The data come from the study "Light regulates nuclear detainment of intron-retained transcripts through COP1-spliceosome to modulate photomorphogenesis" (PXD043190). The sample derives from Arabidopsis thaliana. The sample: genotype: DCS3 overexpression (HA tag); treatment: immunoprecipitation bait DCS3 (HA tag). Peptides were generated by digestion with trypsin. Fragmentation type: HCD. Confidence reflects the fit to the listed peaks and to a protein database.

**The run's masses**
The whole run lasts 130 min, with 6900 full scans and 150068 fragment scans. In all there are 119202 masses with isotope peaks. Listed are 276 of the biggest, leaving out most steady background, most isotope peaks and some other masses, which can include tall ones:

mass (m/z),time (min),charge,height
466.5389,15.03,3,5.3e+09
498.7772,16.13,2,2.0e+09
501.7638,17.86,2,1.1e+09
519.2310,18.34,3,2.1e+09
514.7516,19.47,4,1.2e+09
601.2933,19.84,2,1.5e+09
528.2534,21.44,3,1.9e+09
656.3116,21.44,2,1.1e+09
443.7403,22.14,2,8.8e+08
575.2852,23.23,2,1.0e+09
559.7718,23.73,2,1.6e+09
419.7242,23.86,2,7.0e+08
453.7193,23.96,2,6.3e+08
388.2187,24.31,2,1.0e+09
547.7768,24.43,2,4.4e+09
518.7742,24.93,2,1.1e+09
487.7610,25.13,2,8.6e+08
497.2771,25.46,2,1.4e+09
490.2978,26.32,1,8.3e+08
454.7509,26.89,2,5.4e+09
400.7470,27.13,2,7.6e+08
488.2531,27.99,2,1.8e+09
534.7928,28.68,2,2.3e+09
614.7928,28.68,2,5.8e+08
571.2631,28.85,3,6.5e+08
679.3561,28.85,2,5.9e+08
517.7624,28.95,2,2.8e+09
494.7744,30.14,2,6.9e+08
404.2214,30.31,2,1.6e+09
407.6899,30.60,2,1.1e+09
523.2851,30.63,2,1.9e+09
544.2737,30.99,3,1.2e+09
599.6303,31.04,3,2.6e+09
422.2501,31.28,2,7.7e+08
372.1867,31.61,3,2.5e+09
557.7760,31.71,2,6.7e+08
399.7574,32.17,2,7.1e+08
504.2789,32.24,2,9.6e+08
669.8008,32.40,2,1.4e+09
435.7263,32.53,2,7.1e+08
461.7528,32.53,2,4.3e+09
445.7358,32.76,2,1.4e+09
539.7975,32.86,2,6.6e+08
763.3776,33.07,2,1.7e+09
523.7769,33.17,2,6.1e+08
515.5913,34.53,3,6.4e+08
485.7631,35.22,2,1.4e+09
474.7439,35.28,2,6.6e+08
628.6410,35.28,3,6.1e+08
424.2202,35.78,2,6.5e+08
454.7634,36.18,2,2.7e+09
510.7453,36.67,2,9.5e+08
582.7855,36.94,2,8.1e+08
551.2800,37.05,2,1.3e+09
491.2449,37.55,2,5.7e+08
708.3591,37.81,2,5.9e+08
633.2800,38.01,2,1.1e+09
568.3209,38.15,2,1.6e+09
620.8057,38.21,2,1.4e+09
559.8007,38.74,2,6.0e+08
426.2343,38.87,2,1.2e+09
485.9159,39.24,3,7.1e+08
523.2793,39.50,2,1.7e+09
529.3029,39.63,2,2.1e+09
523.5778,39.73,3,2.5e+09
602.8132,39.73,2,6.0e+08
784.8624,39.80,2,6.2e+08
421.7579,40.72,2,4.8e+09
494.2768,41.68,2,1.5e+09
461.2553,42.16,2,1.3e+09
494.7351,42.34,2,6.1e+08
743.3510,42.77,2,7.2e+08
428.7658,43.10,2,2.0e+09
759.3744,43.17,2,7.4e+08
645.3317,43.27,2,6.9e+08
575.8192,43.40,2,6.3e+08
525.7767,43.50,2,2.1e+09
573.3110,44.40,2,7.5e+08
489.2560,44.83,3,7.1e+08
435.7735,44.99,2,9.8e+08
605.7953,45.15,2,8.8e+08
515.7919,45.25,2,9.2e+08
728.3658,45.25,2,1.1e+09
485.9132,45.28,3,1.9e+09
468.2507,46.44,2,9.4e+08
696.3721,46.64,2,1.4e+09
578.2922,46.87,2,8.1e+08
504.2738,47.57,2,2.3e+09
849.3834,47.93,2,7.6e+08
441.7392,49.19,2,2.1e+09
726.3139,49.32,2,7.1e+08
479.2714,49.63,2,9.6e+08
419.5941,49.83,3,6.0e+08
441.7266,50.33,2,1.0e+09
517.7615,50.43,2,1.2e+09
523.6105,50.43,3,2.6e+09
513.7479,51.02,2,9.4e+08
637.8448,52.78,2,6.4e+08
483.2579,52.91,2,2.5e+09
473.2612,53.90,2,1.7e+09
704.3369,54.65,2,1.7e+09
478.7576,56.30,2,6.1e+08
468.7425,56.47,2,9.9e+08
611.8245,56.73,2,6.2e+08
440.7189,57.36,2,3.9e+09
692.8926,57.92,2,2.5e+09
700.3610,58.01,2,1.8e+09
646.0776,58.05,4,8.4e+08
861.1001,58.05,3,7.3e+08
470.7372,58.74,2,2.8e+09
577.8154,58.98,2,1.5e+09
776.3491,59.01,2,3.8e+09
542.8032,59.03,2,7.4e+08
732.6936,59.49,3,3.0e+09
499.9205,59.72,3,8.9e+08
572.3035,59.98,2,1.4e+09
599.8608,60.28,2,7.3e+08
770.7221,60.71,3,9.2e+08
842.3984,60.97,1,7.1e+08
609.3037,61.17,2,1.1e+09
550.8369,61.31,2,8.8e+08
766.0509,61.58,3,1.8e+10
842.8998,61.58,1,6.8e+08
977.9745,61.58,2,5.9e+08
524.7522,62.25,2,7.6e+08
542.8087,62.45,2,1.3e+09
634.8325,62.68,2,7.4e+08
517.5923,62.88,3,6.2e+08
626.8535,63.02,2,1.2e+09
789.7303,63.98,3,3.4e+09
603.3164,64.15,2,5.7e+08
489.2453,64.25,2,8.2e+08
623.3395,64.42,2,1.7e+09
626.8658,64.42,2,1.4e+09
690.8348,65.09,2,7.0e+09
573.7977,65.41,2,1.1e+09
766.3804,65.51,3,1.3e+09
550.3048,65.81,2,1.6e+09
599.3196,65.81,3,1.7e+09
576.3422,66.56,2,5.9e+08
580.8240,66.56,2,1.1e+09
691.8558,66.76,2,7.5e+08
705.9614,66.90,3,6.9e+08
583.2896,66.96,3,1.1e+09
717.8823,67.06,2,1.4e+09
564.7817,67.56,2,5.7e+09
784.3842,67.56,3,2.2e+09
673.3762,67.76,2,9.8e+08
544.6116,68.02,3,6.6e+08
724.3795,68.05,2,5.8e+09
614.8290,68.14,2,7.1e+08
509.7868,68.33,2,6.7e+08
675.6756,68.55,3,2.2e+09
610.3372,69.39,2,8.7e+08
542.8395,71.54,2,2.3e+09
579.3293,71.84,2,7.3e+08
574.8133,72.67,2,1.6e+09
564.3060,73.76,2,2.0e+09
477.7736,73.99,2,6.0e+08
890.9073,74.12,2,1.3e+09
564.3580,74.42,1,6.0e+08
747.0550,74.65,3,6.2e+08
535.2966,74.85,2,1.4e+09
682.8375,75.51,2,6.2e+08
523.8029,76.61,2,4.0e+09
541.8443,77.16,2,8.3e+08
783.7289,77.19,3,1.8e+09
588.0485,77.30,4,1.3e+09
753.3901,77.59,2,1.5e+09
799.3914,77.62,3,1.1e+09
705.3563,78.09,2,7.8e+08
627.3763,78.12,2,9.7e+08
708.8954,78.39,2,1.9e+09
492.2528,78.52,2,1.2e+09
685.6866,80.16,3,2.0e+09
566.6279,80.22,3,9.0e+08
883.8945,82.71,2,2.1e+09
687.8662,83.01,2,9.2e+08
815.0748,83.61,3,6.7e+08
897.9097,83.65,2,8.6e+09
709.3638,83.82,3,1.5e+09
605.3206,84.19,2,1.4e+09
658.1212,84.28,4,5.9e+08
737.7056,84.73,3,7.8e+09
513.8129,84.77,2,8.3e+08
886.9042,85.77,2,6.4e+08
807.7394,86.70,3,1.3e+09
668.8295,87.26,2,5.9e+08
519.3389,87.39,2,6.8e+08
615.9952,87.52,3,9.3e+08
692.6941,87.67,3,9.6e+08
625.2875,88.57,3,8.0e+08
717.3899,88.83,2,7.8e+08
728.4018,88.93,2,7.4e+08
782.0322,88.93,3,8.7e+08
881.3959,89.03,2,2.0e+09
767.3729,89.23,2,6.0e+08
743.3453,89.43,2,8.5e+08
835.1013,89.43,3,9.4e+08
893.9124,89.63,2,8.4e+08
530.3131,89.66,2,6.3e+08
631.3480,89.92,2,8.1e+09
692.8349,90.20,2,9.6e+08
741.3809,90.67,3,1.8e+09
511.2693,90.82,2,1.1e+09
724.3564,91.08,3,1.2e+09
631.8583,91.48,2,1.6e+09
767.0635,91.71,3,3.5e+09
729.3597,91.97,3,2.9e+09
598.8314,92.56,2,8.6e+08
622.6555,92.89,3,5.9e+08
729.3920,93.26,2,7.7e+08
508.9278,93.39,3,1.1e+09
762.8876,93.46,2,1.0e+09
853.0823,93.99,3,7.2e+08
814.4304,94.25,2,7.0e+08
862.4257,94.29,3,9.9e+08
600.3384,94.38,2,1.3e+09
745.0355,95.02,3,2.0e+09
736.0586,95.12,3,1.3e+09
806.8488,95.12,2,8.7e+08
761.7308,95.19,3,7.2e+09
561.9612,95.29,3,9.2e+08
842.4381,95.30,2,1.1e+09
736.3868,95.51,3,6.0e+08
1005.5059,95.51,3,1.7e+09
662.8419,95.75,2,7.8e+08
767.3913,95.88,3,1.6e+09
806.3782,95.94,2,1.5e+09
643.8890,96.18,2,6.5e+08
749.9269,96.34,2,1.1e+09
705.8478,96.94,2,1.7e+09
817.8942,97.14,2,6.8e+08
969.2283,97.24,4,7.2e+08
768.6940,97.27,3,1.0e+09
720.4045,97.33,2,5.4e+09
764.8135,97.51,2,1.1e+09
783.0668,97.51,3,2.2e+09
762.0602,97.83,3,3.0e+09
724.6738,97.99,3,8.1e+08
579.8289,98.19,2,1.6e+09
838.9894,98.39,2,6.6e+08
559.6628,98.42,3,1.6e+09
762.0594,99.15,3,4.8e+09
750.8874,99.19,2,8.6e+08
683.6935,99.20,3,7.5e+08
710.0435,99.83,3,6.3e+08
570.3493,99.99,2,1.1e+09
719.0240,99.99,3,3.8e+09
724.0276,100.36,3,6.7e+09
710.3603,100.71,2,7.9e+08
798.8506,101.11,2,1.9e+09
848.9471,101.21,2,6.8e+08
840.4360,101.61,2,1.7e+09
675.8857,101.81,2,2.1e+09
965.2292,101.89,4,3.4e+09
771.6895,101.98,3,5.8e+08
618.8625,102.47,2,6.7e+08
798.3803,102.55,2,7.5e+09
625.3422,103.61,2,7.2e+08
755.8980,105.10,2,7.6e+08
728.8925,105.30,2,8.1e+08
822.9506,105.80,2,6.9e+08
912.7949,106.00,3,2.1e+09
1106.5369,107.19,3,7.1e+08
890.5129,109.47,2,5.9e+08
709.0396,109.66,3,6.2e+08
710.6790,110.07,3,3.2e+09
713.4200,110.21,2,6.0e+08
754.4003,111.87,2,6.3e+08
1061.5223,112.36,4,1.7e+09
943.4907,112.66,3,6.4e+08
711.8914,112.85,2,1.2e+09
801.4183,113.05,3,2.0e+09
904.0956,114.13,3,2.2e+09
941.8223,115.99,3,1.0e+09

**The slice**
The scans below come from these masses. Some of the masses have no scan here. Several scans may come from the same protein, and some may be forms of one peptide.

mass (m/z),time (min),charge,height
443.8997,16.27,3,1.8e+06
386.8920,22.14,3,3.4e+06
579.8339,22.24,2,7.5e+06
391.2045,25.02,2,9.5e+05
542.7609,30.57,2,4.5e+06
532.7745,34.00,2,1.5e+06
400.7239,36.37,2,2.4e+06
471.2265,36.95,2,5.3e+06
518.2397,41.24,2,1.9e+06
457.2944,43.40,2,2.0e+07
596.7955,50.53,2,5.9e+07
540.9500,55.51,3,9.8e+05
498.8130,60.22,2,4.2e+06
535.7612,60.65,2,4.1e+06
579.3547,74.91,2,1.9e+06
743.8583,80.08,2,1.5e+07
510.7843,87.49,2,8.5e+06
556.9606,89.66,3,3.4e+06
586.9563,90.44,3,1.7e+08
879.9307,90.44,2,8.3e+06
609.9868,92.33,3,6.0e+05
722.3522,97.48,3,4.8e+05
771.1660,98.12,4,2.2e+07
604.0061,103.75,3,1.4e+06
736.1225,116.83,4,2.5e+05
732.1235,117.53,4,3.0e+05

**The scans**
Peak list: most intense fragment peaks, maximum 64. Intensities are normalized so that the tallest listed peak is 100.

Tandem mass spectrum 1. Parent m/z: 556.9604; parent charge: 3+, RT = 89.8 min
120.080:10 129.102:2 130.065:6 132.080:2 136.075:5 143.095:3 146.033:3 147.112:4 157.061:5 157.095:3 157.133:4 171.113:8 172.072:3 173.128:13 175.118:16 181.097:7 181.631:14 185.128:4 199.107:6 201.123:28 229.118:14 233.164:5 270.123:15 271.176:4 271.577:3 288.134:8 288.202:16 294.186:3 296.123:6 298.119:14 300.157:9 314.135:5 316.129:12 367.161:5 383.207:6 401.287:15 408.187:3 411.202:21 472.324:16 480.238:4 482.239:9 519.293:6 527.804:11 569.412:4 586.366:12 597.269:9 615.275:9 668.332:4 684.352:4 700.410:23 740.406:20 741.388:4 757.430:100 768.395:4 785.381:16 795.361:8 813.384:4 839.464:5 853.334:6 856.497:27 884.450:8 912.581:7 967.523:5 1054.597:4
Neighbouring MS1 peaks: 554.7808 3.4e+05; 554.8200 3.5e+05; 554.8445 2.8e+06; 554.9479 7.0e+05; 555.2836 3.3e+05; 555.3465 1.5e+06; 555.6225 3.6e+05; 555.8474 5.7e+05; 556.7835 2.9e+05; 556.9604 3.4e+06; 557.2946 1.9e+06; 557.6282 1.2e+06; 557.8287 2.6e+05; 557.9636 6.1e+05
Best hit: EWLADPTVGNNAIIR (99%)
Annotation:
| m/z | ion |
|---|---|
| 175.12 | y1 |
| 288.20 | y2 |
| 401.29 | y3 |
| 472.32 | y4 |
| 586.37 | y5 |
| 700.41 | y6 |
| 757.43 | y7 |
| 856.50 | y8 |
| 1054.60 | y10 |
| 527.80 | y10^2 |
| 316.13 | b2 |
| 615.28 | b5 |
| 813.38 | b7 |
| 271.18 | y2-NH3 |
| 740.41 | y7-NH3 |
| 839.46 | y8-NH3 |
| 519.29 | y10-NH3^2 |
| 298.12 | b2-H2O |
| 411.20 | b3-H2O |
| 482.24 | b4-H2O |
| 597.27 | b5-H2O |
| 795.36 | b7-H2O |
| 288.13 | a2 |
| 785.38 | a7 |
| 129.10 | internal VG-CO |
| 157.10 | internal VG |
| 157.13 | internal LA-CO |
| 171.11 | internal PT-CO |
| 172.07 | internal GN |
| 173.13 | internal TV-CO |
| 181.10 | internal PT-H2O |
| 185.13 | internal LA |
| 199.11 | internal PT |
| 201.12 | internal TV |
| 296.12 | internal DPT-H2O |
| 300.16 | internal LAD |
| 314.14 | internal DPT |

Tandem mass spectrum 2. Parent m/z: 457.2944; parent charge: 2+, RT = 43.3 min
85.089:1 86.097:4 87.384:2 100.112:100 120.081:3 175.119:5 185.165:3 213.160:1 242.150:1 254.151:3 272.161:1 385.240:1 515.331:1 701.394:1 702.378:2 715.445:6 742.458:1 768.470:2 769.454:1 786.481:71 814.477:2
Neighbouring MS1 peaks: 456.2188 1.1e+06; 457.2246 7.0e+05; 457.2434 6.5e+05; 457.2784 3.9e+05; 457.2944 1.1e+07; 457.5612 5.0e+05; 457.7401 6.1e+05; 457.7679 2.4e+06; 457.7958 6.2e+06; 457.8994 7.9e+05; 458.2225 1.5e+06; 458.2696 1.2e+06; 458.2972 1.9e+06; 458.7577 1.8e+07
Best hit: SLVVINLR (90%)
Annotation:
| m/z | ion |
|---|---|
| 175.12 | y1 |
| 515.33 | y4 |
| 86.10 | immonium L/I |

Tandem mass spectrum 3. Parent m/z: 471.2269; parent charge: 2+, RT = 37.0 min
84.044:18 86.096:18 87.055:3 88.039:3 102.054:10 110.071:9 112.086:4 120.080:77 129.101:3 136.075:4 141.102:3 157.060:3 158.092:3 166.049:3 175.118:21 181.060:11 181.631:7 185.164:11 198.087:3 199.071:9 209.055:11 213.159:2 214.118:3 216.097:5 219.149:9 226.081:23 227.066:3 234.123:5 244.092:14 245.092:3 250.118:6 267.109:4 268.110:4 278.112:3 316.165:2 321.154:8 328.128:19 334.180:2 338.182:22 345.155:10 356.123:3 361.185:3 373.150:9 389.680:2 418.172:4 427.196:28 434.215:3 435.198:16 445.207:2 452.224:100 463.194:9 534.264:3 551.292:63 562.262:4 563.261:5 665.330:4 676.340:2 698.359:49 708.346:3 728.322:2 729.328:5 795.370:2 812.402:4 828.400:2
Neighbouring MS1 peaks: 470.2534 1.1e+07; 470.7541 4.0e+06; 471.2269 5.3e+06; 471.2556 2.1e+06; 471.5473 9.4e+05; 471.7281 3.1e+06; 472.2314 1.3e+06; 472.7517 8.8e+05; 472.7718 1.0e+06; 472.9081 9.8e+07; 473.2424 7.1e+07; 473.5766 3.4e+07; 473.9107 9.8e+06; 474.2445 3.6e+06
Best hit: ENFVNYR (99%)
Annotation:
| m/z | ion |
|---|---|
| 175.12 | y1 |
| 338.18 | y2 |
| 452.22 | y3 |
| 551.29 | y4 |
| 698.36 | y5 |
| 812.40 | y6 |
| 244.09 | b2 |
| 158.09 | y1-NH3 |
| 321.15 | y2-NH3 |
| 434.22 | y3-H2O |
| 435.20 | y3-NH3 |
| 534.26 | y4-NH3 |
| 795.37 | y6-NH3 |
| 226.08 | b2-H2O |
| 227.07 | b2-NH3 |
| 373.15 | b3-H2O |
| 102.05 | a1 |
| 216.10 | a2 |
| 214.12 | internal VN |
| 250.12 | internal NY-CO |
| 278.11 | internal NY |
| 361.19 | internal NFV |
| 84.04 | immonium E-H2O |
| 87.06 | immonium N |
| 112.09 | immonium R-NH3 |
| 120.08 | immonium F |
| 136.08 | immonium Y |

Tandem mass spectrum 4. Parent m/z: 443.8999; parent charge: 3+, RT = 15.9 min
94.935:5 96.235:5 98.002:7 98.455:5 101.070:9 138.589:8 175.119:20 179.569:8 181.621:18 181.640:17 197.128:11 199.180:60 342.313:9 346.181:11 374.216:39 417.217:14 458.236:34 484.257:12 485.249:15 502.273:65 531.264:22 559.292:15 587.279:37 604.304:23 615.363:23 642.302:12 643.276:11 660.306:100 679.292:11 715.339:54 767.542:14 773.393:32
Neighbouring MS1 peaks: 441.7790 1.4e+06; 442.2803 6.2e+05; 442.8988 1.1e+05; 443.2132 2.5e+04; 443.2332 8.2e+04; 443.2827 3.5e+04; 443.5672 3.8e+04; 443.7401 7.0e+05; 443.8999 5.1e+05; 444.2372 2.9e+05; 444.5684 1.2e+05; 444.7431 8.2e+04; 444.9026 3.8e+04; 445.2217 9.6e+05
Best hit: RATEEQIQAQR (99%)
Annotation:
| m/z | ion |
|---|---|
| 175.12 | y1 |
| 374.22 | y3 |
| 502.27 | y4 |
| 615.36 | y5 |
| 458.24 | b4 |
| 587.28 | b5 |
| 715.34 | b6 |
| 485.25 | y4-NH3 |
| 101.07 | immonium Q |

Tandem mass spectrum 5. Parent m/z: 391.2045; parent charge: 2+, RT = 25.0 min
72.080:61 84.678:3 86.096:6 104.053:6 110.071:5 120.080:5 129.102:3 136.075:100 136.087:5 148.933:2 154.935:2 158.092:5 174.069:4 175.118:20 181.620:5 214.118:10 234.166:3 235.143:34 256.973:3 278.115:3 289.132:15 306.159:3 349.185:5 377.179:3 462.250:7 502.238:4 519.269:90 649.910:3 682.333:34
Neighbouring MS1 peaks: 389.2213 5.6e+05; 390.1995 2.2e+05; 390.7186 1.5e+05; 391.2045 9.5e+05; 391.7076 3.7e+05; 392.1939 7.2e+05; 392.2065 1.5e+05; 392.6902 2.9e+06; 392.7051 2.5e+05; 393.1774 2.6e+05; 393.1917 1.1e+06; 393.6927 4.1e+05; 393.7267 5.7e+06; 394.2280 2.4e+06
Best hit: VYGGVMR (99%)
Annotation:
| m/z | ion |
|---|---|
| 175.12 | y1 |
| 306.16 | y2 |
| 462.25 | y4 |
| 519.27 | y5 |
| 682.33 | y6 |
| 377.18 | b4 |
| 158.09 | y1-NH3 |
| 289.13 | y2-NH3 |
| 502.24 | y5-NH3 |
| 235.14 | a2 |
| 349.19 | a4 |
| 214.12 | internal GGV |
| 278.12 | internal YGG |
| 72.08 | immonium V |
| 104.05 | immonium M |
| 136.08 | immonium Y |

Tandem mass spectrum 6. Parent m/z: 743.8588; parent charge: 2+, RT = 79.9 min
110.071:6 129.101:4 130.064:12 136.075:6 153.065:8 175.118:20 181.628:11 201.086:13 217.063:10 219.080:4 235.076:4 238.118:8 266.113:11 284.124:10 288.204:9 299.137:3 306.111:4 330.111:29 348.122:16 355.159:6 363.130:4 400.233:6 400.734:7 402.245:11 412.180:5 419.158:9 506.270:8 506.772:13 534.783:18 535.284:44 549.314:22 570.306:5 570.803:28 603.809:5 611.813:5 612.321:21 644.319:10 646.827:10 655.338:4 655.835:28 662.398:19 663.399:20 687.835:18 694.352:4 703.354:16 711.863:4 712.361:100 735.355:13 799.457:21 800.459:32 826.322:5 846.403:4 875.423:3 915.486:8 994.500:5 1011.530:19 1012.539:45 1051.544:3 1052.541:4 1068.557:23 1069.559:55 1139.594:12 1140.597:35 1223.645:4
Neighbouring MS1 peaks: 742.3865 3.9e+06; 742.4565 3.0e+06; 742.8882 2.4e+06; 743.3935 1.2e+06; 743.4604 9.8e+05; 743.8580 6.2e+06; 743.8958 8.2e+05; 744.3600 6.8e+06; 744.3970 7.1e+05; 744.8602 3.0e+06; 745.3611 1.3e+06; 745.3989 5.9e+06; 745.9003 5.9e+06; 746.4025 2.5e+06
Best hit: [Acetyl]-ASM[Oxidation]AGPDHLFNLR (99%)
Annotation:
| m/z | ion |
|---|---|
| 175.12 | y1 |
| 288.20 | y2 |
| 402.25 | y3 |
| 549.31 | y4 |
| 662.40 | y5 |
| 799.46 | y6 |
| 400.23 | y6^2 |
| 1011.53 | y8 |
| 506.27 | y8^2 |
| 1068.56 | y9 |
| 534.78 | y9^2 |
| 1139.59 | y10 |
| 570.31 | y10^2 |
| 201.09 | b2 |
| 348.12 | b3 |
| 419.16 | b4 |
| 994.50 | y8-NH3 |
| 284.12 | b3-CH4SO |
| 330.11 | b3-H2O |
| 355.16 | b4-CH4SO |
| 412.18 | b5-CH4SO |
| 711.86 | precursor-CH4SO^2 |
| 306.11 | internal SM[Oxidation]A |
| 363.13 | internal SM[Oxidation]AG |
| 110.07 | immonium H |

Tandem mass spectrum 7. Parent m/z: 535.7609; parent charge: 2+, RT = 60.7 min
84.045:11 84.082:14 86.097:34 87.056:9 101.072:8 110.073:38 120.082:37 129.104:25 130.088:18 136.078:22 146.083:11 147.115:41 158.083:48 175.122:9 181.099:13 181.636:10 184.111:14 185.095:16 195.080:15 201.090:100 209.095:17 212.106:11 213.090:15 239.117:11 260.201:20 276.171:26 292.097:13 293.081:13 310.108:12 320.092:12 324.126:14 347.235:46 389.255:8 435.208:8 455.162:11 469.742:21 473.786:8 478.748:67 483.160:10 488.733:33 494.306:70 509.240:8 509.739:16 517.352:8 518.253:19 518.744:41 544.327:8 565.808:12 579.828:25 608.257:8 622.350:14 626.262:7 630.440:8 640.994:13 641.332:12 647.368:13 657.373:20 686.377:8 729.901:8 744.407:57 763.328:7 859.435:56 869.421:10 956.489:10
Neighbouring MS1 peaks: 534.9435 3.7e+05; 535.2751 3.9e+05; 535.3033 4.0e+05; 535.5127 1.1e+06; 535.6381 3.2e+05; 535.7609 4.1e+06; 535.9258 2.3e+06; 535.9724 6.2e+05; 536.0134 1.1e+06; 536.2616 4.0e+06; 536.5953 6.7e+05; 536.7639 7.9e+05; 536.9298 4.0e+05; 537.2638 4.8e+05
Best hit: NPDSYFSLK (90%); else NPDSYFSIK (5%)
Annotation, assuming the first:
| m/z | ion |
|---|---|
| 147.12 | y1 |
| 260.20 | y2 |
| 347.24 | y3 |
| 494.31 | y4 |
| 657.37 | y5 |
| 744.41 | y6 |
| 859.44 | y7 |
| 956.49 | y8 |
| 478.75 | y8^2 |
| 212.11 | b2 |
| 129.10 | y1-H2O |
| 130.09 | y1-NH3 |
| 469.74 | y8-H2O^2 |
| 195.08 | b2-NH3 |
| 310.11 | b3-NH3 |
| 87.06 | a1 |
| 184.11 | a2 |
| 185.10 | internal PD-CO |
| 213.09 | internal PD |
| 84.08 | immonium K-NH3 |
| 86.10 | immonium L/I |
| 120.08 | immonium F |
| 136.08 | immonium Y |

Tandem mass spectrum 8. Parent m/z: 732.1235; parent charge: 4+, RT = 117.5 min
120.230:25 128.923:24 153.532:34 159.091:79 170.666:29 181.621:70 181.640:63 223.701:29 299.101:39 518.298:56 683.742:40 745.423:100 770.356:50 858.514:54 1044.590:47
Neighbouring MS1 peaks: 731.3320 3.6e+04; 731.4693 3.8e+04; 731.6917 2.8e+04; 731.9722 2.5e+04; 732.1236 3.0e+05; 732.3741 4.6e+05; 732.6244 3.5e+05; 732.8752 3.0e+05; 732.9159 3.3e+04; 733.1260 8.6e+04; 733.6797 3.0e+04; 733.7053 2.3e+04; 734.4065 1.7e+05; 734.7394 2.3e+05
Best hit: VMQQIDEDHTLTQLASAWLNLAVGGSK (60%)
Annotation:
| m/z | ion |
|---|---|
| 518.30 | y6 |
| 745.42 | y8 |
| 858.51 | y9 |
| 1044.59 | y10 |
| 770.36 | b13^2 |
| 159.09 | immonium W |

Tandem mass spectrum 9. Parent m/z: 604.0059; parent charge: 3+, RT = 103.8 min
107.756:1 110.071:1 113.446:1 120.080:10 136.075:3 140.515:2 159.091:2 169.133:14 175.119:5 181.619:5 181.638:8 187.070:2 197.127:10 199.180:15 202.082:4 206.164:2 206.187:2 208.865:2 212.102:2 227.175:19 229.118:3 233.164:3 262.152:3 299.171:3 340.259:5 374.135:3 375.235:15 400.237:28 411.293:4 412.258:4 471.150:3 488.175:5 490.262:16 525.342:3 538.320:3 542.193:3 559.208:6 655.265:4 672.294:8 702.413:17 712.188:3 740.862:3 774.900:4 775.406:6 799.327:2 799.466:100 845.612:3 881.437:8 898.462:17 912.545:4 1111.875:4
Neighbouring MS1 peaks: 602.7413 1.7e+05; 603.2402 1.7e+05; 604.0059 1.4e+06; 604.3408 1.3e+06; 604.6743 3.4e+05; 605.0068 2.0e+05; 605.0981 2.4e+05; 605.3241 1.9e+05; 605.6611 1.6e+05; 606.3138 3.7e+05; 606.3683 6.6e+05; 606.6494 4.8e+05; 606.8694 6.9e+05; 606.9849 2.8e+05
Best hit: LLIANSGNDLPVIDLSR (99%)
Annotation:
| m/z | ion |
|---|---|
| 175.12 | y1 |
| 262.15 | y2 |
| 375.24 | y3 |
| 490.26 | y4 |
| 702.41 | y6 |
| 799.47 | y7 |
| 400.24 | y7^2 |
| 912.55 | y8 |
| 227.18 | b2 |
| 340.26 | b3 |
| 411.29 | b4 |
| 525.34 | b5 |
| 898.46 | b9 |
| 881.44 | b9-NH3 |
| 199.18 | a2 |
| 169.13 | internal PV-CO |
| 197.13 | internal PV |
| 202.08 | internal NS |
| 229.12 | internal DL |
| 299.17 | internal IAN |
| 412.26 | internal LIAN |
| 538.32 | internal PVIDL |

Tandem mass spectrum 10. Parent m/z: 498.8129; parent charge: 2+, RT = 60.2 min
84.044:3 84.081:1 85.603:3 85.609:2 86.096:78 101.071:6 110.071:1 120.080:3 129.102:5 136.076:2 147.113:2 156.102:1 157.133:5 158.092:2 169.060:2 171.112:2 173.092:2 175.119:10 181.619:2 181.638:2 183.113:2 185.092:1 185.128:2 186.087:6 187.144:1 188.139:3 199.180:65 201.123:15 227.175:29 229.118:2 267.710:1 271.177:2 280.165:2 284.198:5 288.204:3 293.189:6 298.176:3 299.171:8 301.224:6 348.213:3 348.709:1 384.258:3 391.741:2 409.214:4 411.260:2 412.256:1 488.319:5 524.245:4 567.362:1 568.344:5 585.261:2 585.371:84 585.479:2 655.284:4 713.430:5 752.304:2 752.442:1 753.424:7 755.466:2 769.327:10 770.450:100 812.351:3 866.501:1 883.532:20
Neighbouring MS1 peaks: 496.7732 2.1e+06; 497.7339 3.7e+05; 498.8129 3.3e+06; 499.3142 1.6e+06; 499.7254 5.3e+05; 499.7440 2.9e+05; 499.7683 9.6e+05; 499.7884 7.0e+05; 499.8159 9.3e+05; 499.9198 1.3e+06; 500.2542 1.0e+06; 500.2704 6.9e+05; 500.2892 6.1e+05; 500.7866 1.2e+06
Best hit: ILGQPSLIR (99%)
Annotation:
| m/z | ion |
|---|---|
| 175.12 | y1 |
| 288.20 | y2 |
| 488.32 | y4 |
| 585.37 | y5 |
| 293.19 | y5^2 |
| 713.43 | y6 |
| 770.45 | y7 |
| 883.53 | y8 |
| 227.18 | b2 |
| 284.20 | b3 |
| 412.26 | b4 |
| 158.09 | y1-NH3 |
| 271.18 | y2-NH3 |
| 384.26 | y3-NH3 |
| 567.36 | y5-H2O |
| 568.34 | y5-NH3 |
| 348.21 | y6-H2O^2 |
| 348.71 | y6-NH3^2 |
| 752.44 | y7-H2O |
| 753.42 | y7-NH3 |
| 866.50 | y8-NH3 |
| 199.18 | a2 |
| 171.11 | internal LG |
| 183.11 | internal SL-H2O |
| 185.09 | internal PS |
| 186.09 | internal GQ |
| 201.12 | internal SL |
| 280.17 | internal PSL-H2O |
| 298.18 | internal PSL |
| 299.17 | internal LGQ |
| 411.26 | internal PSLI |
| 84.04 | immonium Q-NH3 |
| 86.10 | immonium L/I |
| 101.07 | immonium Q |

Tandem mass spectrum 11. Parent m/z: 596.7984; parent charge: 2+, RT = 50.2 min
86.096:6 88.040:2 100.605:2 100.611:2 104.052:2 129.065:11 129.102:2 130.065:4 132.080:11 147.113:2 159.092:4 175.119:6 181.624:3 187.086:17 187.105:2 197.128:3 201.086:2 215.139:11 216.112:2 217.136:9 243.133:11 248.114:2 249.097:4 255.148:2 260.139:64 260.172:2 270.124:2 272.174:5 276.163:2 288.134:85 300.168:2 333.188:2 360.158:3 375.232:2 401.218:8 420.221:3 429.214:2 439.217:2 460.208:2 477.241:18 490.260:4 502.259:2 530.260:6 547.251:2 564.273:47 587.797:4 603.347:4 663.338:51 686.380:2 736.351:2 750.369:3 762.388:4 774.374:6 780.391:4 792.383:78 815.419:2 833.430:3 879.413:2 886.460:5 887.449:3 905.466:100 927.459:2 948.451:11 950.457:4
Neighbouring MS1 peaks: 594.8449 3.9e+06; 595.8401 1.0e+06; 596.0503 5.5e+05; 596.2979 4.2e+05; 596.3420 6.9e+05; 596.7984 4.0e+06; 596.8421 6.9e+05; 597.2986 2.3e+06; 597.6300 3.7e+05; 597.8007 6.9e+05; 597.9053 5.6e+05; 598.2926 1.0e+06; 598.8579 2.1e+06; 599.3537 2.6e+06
Best hit: TWIEVSGSSAR (99%)
Annotation:
| m/z | ion |
|---|---|
| 175.12 | y1 |
| 333.19 | y3 |
| 420.22 | y4 |
| 477.24 | y5 |
| 564.27 | y6 |
| 663.34 | y7 |
| 792.38 | y8 |
| 905.47 | y9 |
| 288.13 | b2 |
| 401.22 | b3 |
| 530.26 | b4 |
| 547.25 | y6-NH3 |
| 774.37 | y8-H2O |
| 887.45 | y9-H2O |
| 270.12 | b2-H2O |
| 260.14 | a2 |
| 587.80 | precursor-H2O^2 |
| 215.14 | internal IE-CO |
| 243.13 | internal IE |
| 272.17 | internal WI-CO |
| 300.17 | internal WI |
| 429.21 | internal WIE |
| 86.10 | immonium L/I |
| 159.09 | immonium W |

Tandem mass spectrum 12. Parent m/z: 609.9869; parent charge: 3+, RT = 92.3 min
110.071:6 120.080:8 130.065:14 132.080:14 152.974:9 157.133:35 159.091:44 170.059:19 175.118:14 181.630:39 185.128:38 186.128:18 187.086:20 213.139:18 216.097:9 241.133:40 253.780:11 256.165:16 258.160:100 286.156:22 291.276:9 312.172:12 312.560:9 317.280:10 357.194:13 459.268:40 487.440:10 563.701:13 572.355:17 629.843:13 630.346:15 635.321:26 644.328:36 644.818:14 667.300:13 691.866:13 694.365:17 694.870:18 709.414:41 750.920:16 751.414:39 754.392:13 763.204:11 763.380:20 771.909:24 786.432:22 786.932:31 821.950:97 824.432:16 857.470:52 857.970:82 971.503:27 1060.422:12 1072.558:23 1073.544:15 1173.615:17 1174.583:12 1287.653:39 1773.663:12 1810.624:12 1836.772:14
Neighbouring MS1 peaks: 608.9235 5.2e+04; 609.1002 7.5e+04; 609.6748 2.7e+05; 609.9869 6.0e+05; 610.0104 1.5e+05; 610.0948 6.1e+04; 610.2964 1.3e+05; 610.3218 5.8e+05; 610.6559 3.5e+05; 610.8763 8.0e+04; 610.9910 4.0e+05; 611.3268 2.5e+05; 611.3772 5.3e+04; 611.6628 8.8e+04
Best hit: WVAAINTTFDHIGGGLR (99%)
Annotation:
| m/z | ion |
|---|---|
| 175.12 | y1 |
| 459.27 | y5 |
| 572.36 | y6 |
| 709.41 | y7 |
| 824.43 | y8 |
| 971.50 | y9 |
| 1072.56 | y10 |
| 1173.62 | y11 |
| 1287.65 | y12 |
| 644.33 | y12^2 |
| 771.91 | y15^2 |
| 286.16 | b2 |
| 357.19 | b3 |
| 635.32 | y12-H2O^2 |
| 691.87 | y13-H2O^2 |
| 258.16 | a2 |
| 256.17 | internal AAI |
| 110.07 | immonium H |
| 120.08 | immonium F |
| 159.09 | immonium W |

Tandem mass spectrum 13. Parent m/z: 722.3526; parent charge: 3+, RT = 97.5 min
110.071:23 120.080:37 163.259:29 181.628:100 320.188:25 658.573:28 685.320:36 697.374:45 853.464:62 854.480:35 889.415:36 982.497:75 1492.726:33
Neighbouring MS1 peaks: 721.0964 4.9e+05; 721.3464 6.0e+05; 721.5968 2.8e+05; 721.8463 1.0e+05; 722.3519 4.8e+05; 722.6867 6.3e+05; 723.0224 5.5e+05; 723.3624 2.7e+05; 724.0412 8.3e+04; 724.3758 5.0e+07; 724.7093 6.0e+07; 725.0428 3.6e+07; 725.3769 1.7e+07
Best hit: IFQHEYDHLEGVLFFDR (90%)
Annotation:
| m/z | ion |
|---|---|
| 697.37 | y5 |
| 853.46 | y7 |
| 982.50 | y8 |
| 685.32 | b11^2 |
| 1492.73 | y12-H2O |
| 110.07 | immonium H |
| 120.08 | immonium F |

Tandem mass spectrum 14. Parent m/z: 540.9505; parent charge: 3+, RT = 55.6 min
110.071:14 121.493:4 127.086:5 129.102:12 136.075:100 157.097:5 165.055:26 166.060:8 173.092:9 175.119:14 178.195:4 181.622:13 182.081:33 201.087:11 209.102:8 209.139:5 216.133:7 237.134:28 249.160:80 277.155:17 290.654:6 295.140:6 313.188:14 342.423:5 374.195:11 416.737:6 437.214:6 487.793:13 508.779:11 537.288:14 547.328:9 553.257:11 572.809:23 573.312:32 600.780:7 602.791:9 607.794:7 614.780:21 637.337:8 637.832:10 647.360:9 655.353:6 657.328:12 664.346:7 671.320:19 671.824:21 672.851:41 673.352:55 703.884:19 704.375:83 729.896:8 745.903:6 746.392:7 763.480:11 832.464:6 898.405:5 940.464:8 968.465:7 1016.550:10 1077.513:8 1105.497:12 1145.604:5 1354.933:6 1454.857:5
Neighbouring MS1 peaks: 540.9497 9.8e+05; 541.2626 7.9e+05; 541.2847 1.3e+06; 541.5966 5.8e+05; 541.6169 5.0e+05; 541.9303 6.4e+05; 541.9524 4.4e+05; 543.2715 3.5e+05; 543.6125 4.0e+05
Best hit: YIAEAGPSKPGLFDR (99%)
Annotation:
| m/z | ion |
|---|---|
| 175.12 | y1 |
| 437.21 | y3 |
| 704.38 | y6 |
| 832.46 | y7 |
| 416.74 | y7^2 |
| 1016.55 | y9 |
| 508.78 | y9^2 |
| 537.29 | y10^2 |
| 572.81 | y11^2 |
| 637.34 | y12^2 |
| 672.85 | y13^2 |
| 277.16 | b2 |
| 249.16 | a2 |
| 173.09 | internal AE-CO |
| 201.09 | internal AE |
| 216.13 | internal SK |
| 313.19 | internal PSK |
| 136.08 | immonium Y |
| 573.31 | y11^2+i |
| 637.83 | y12^2+i |
| 673.35 | y13^2+i |

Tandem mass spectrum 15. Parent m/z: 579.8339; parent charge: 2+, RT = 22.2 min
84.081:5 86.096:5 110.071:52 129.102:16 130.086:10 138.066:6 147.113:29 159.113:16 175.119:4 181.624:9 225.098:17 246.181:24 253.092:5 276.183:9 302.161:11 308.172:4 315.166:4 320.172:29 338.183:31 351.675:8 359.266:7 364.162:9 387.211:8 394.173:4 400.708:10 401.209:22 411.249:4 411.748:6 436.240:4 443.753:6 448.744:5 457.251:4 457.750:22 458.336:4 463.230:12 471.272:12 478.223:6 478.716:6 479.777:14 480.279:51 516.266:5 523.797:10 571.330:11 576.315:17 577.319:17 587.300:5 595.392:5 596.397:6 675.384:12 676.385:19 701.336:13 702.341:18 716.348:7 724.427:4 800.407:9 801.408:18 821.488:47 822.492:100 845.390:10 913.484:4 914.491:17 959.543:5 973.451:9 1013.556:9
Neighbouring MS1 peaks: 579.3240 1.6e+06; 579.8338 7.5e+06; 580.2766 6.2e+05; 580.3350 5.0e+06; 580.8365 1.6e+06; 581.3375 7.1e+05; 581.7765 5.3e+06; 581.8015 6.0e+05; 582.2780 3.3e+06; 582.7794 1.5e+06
Best hit: LSHPEHVLVK (99%)
Annotation:
| m/z | ion |
|---|---|
| 147.11 | y1 |
| 246.18 | y2 |
| 359.27 | y3 |
| 458.34 | y4 |
| 595.39 | y5 |
| 724.43 | y6 |
| 821.49 | y7 |
| 411.25 | y7^2 |
| 479.78 | y8^2 |
| 338.18 | b3 |
| 701.34 | b6 |
| 800.41 | b7 |
| 400.71 | b7^2 |
| 913.48 | b8 |
| 457.25 | b8^2 |
| 129.10 | y1-H2O |
| 130.09 | y1-NH3 |
| 320.17 | b3-H2O |
| 571.33 | precursor-NH3^2 |
| 364.16 | internal HPE |
| 463.23 | internal PEHV |
| 576.32 | internal PEHVL |
| 675.38 | internal PEHVLV |
| 84.08 | immonium K-NH3 |
| 86.10 | immonium L/I |
| 110.07 | immonium H |

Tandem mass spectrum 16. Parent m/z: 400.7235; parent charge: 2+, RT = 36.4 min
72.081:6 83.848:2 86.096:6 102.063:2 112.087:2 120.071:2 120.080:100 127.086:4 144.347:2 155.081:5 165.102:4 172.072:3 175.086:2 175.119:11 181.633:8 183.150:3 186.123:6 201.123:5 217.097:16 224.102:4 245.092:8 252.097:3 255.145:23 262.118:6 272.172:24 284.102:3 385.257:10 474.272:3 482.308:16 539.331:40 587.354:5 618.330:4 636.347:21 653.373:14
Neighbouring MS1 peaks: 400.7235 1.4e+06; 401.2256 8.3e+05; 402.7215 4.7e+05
Best hit: FNGPLPR (85%); else FNGPIPR (10%)
Annotation, assuming the first:
| m/z | ion |
|---|---|
| 175.12 | y1 |
| 272.17 | y2 |
| 385.26 | y3 |
| 482.31 | y4 |
| 539.33 | y5 |
| 653.37 | y6 |
| 262.12 | b2 |
| 255.15 | y2-NH3 |
| 636.35 | y6-NH3 |
| 245.09 | b2-NH3 |
| 127.09 | internal GP-CO |
| 155.08 | internal GP |
| 172.07 | internal NG |
| 86.10 | immonium L/I |
| 112.09 | immonium R-NH3 |
| 120.08 | immonium F |

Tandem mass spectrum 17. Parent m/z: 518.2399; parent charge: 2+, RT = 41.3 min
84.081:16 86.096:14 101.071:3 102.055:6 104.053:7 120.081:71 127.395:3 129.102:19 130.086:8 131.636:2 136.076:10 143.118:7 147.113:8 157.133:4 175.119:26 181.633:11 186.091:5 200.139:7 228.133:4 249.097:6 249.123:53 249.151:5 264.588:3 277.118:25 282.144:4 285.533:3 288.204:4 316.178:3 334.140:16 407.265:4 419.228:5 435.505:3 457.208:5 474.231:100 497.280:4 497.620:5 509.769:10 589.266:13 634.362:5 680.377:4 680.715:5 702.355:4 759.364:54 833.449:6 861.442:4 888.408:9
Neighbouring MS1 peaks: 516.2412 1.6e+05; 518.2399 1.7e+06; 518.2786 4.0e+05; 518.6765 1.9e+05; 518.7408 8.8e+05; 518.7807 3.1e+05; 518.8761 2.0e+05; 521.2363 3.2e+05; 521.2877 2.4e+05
Best hit: FEGIDPSDR (99%)
Annotation:
| m/z | ion |
|---|---|
| 175.12 | y1 |
| 474.23 | y4 |
| 759.36 | y7 |
| 888.41 | y8 |
| 277.12 | b2 |
| 334.14 | b3 |
| 457.21 | y4-NH3 |
| 249.12 | a2 |
| 86.10 | immonium L/I |
| 102.06 | immonium E |
| 120.08 | immonium F |

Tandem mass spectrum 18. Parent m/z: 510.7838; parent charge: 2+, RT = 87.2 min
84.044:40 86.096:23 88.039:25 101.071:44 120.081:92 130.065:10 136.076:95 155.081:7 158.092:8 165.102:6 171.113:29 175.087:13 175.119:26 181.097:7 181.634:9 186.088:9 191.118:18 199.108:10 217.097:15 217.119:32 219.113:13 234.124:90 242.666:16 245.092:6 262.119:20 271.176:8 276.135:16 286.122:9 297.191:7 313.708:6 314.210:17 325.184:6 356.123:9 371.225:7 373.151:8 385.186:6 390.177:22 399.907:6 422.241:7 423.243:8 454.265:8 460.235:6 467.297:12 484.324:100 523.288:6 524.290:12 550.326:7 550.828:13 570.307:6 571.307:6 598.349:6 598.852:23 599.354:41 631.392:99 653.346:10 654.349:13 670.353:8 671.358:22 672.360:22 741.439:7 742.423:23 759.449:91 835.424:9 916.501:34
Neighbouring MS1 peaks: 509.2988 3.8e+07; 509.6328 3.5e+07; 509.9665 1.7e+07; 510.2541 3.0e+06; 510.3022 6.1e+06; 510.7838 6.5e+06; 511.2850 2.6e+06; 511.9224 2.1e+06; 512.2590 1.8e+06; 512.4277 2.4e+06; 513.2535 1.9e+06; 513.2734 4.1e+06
Best hit: NFQFPVLR (99%)
Annotation:
| m/z | ion |
|---|---|
| 175.12 | y1 |
| 484.32 | y4 |
| 242.67 | y4^2 |
| 631.39 | y5 |
| 759.45 | y6 |
| 262.12 | b2 |
| 390.18 | b3 |
| 158.09 | y1-NH3 |
| 271.18 | y2-NH3 |
| 467.30 | y4-NH3 |
| 742.42 | y6-NH3 |
| 245.09 | b2-NH3 |
| 373.15 | b3-NH3 |
| 234.12 | a2 |
| 276.14 | internal FQ |
| 84.04 | immonium Q-NH3 |
| 86.10 | immonium L/I |
| 101.07 | immonium Q |
| 120.08 | immonium F |

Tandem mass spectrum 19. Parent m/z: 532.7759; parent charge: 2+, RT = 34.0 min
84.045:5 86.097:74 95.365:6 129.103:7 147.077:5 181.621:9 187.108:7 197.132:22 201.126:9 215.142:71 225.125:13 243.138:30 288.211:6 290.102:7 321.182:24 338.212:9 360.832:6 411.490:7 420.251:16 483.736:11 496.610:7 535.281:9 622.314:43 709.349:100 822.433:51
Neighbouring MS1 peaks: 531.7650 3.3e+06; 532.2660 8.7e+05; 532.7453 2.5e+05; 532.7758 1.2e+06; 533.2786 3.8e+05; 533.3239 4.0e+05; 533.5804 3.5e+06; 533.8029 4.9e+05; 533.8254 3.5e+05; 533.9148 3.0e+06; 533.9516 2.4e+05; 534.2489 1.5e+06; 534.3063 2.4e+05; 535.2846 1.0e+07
Best hit: ELLSSDVSSK (99%)
Annotation:
| m/z | ion |
|---|---|
| 321.18 | y3 |
| 420.25 | y4 |
| 535.28 | y5 |
| 622.31 | y6 |
| 709.35 | y7 |
| 822.43 | y8 |
| 243.14 | b2 |
| 129.10 | y1-H2O |
| 225.13 | b2-H2O |
| 338.21 | b3-H2O |
| 215.14 | a2 |
| 201.13 | internal LS |
| 290.10 | internal SSD |
| 84.05 | immonium E-H2O |
| 86.10 | immonium L/I |

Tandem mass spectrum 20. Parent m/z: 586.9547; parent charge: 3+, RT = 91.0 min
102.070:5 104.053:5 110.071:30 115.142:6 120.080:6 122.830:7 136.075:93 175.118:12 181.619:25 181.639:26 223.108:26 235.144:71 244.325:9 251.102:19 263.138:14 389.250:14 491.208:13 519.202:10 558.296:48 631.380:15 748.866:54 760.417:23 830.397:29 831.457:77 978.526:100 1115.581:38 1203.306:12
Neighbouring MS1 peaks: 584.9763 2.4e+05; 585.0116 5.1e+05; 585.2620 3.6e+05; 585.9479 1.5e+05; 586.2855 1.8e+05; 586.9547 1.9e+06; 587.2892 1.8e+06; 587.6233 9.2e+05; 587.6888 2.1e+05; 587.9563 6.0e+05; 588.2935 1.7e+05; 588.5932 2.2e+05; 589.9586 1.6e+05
Best hit: VYSYMHFAELETLR (99%)
Annotation:
| m/z | ion |
|---|---|
| 175.12 | y1 |
| 389.25 | y3 |
| 631.38 | y5 |
| 760.42 | y6 |
| 831.46 | y7 |
| 978.53 | y8 |
| 1115.58 | y9 |
| 558.30 | y9^2 |
| 748.87 | y12^2 |
| 830.40 | y13^2 |
| 263.14 | b2 |
| 235.14 | a2 |
| 223.11 | internal YS-CO |
| 251.10 | internal YS |
| 519.20 | internal SYMH |
| 104.05 | immonium M |
| 110.07 | immonium H |
| 120.08 | immonium F |
| 136.08 | immonium Y |

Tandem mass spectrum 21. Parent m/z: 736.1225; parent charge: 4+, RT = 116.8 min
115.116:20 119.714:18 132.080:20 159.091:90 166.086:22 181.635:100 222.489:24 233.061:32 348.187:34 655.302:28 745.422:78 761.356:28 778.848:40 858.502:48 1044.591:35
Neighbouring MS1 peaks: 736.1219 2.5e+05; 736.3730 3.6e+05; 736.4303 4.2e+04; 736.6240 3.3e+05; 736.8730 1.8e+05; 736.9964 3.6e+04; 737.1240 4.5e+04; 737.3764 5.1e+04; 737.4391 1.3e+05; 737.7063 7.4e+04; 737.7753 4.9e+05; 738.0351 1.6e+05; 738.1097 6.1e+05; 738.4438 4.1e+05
Best hit: VM[Oxidation]QQIDEDHTLTQLASAWLNLAVGGSK (60%)
Annotation:
| m/z | ion |
|---|---|
| 348.19 | y4 |
| 745.42 | y8 |
| 858.50 | y9 |
| 1044.59 | y10 |
| 166.09 | y4-NH3^2 |
| 655.30 | b11-NH3^2 |
| 159.09 | immonium W |

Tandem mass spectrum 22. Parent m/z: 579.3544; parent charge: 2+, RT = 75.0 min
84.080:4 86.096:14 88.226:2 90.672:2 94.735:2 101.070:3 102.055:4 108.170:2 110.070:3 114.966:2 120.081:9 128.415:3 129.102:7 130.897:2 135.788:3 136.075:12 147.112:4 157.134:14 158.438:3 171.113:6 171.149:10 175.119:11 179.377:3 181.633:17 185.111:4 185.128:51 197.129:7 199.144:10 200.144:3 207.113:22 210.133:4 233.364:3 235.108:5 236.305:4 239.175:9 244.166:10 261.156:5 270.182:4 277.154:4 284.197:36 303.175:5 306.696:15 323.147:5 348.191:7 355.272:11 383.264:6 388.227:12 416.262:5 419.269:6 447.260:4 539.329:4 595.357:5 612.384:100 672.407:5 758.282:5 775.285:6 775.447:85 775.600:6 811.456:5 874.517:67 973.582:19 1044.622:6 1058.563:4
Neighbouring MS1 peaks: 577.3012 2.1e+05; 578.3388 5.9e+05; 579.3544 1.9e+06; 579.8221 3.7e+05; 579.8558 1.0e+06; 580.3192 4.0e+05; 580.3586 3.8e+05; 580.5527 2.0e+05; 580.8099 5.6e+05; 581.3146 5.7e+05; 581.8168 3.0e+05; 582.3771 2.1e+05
Best hit: LAVVYPVIQR (99%)
Annotation:
| m/z | ion |
|---|---|
| 175.12 | y1 |
| 303.18 | y2 |
| 416.26 | y3 |
| 612.38 | y5 |
| 306.70 | y5^2 |
| 775.45 | y6 |
| 388.23 | y6^2 |
| 874.52 | y7 |
| 973.58 | y8 |
| 1044.62 | y9 |
| 185.13 | b2 |
| 284.20 | b3 |
| 383.26 | b4 |
| 595.36 | y5-NH3 |
| 157.13 | a2 |
| 355.27 | a4 |
| 171.11 | internal AV |
| 171.15 | internal VV-CO |
| 197.13 | internal PV |
| 199.14 | internal VV |
| 270.18 | internal AVV |
| 86.10 | immonium L/I |
| 101.07 | immonium Q |
| 136.08 | immonium Y |

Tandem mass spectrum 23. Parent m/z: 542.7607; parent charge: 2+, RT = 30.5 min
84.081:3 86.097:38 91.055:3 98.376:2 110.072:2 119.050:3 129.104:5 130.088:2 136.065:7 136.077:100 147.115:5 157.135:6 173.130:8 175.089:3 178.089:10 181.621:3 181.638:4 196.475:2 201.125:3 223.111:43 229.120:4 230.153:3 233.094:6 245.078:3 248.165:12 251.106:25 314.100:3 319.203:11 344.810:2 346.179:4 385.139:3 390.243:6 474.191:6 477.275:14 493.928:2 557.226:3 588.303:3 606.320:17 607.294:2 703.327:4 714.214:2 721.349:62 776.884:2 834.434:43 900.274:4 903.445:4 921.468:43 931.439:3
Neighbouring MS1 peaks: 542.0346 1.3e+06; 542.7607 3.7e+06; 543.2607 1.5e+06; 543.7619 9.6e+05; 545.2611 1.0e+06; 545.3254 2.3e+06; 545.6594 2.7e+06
Best hit: YSIDESAATK (99%)
Annotation:
| m/z | ion |
|---|---|
| 147.12 | y1 |
| 248.17 | y2 |
| 319.20 | y3 |
| 390.24 | y4 |
| 477.28 | y5 |
| 606.32 | y6 |
| 721.35 | y7 |
| 834.43 | y8 |
| 921.47 | y9 |
| 251.11 | b2 |
| 129.10 | y1-H2O |
| 130.09 | y1-NH3 |
| 230.15 | y2-H2O |
| 588.30 | y6-H2O |
| 233.09 | b2-H2O |
| 346.18 | b3-H2O |
| 223.11 | a2 |
| 173.13 | internal SI-CO |
| 201.13 | internal SI |
| 229.12 | internal ID |
| 84.08 | immonium K-NH3 |
| 86.10 | immonium L/I |
| 136.08 | immonium Y |

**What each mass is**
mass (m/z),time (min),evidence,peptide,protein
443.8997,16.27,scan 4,RATEEQIQAQR,hypothetical protein (A0A7G2ELM8)
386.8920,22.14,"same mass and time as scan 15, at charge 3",LSHPEHVLVK,At1g30630
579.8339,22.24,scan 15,LSHPEHVLVK,At1g30630
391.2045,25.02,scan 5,VYGGVMR,At3g19508
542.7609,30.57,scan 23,YSIDESAATK,At3g19508
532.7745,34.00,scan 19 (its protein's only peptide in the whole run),ELLSSDVSSK,hypothetical protein (A0A7G2ELC1) (rests on one peptide)
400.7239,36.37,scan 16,FNGPLPR,At4g06744
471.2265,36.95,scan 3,ENFVNYR,At3g19508
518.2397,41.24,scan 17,FEGIDPSDR,hypothetical protein (A0A7G2ELM8) (or a close relative)
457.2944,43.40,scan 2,SLVVINLR,a variant or close relative of SIF3
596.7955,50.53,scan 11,TWIEVSGSSAR,Translocon Sec61/SecY plug domain-containing protein (A0A654EF34)
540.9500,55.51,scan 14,YIAEAGPSKPGLFDR,hypothetical protein (A0A7G2ELM8)
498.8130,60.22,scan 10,ILGQPSLIR,hypothetical protein (A0A7G2ELM8)
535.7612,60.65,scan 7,NPDSYFSLK,hypothetical protein (A0A7G2ELM8) (or a close relative)
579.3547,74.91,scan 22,LAVVYPVIQR,At4g06744
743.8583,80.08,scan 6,[Acetyl]-ASM[Oxidation]AGPDHLFNLR,At1g30630
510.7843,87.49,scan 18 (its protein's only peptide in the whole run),NFQFPVLR,At1g14910 (or a close relative) (rests on one peptide)
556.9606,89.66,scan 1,EWLADPTVGNNAIIR,At1g30630
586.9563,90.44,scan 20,VYSYMHFAELETLR,SIF3
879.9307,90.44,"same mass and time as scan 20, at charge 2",VYSYMHFAELETLR,SIF3
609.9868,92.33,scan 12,WVAAINTTFDHIGGGLR,hypothetical protein (A0A7G2ELM8)
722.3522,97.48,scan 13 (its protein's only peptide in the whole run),IFQHEYDHLEGVLFFDR,PDF1B (rests on one peptide)
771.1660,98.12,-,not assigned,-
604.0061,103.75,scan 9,LLIANSGNDLPVIDLSR,At2g17340
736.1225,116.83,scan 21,VM[Oxidation]QQIDEDHTLTQLASAWLNLAVGGSK (uncertain),"At1g30630 (or a close relative), if the peptide is right"
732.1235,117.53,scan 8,VMQQIDEDHTLTQLASAWLNLAVGGSK (uncertain),"At1g30630 (or a close relative), if the peptide is right"

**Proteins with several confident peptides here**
- Scans 1, 6 and 15: 3 peptides of Coatomer subunit epsilon-1 (At1g30630, Q9SA78). These scans cover residues 2-14, 96-110 and 266-275 of its 292 residues. Scans 8 and 21 may belong here too.
- Scans 2 and 20: 2 peptides of Leucine-rich repeat protein kinase family protein (SIF3, F4IB63) or of its close relatives.
- Scans 3, 5 and 23: 3 peptides of LYR motif-containing protein At3g19508 (At3g19508, Q1G3M2). These scans cover residues 7-13, 32-38 and 65-74 of its 81 residues.
- Scans 4, 7, 10, 12, 14 and 17: 6 peptides of hypothetical protein (AT9943_LOCUS9955, A0A7G2ELM8). These scans cover residues 452-460, 669-677, 1411-1421, 1473-1489, 1529-1537 and 1747-1761 of its 1842 residues. 2 of the peptides could also come from a close relative.
- Scans 16 and 22: 2 peptides of Uncharacterized protein At4g06744 (At4g06744, Q8W3M4). These scans cover residues 45-54 and 226-232 of its 404 residues.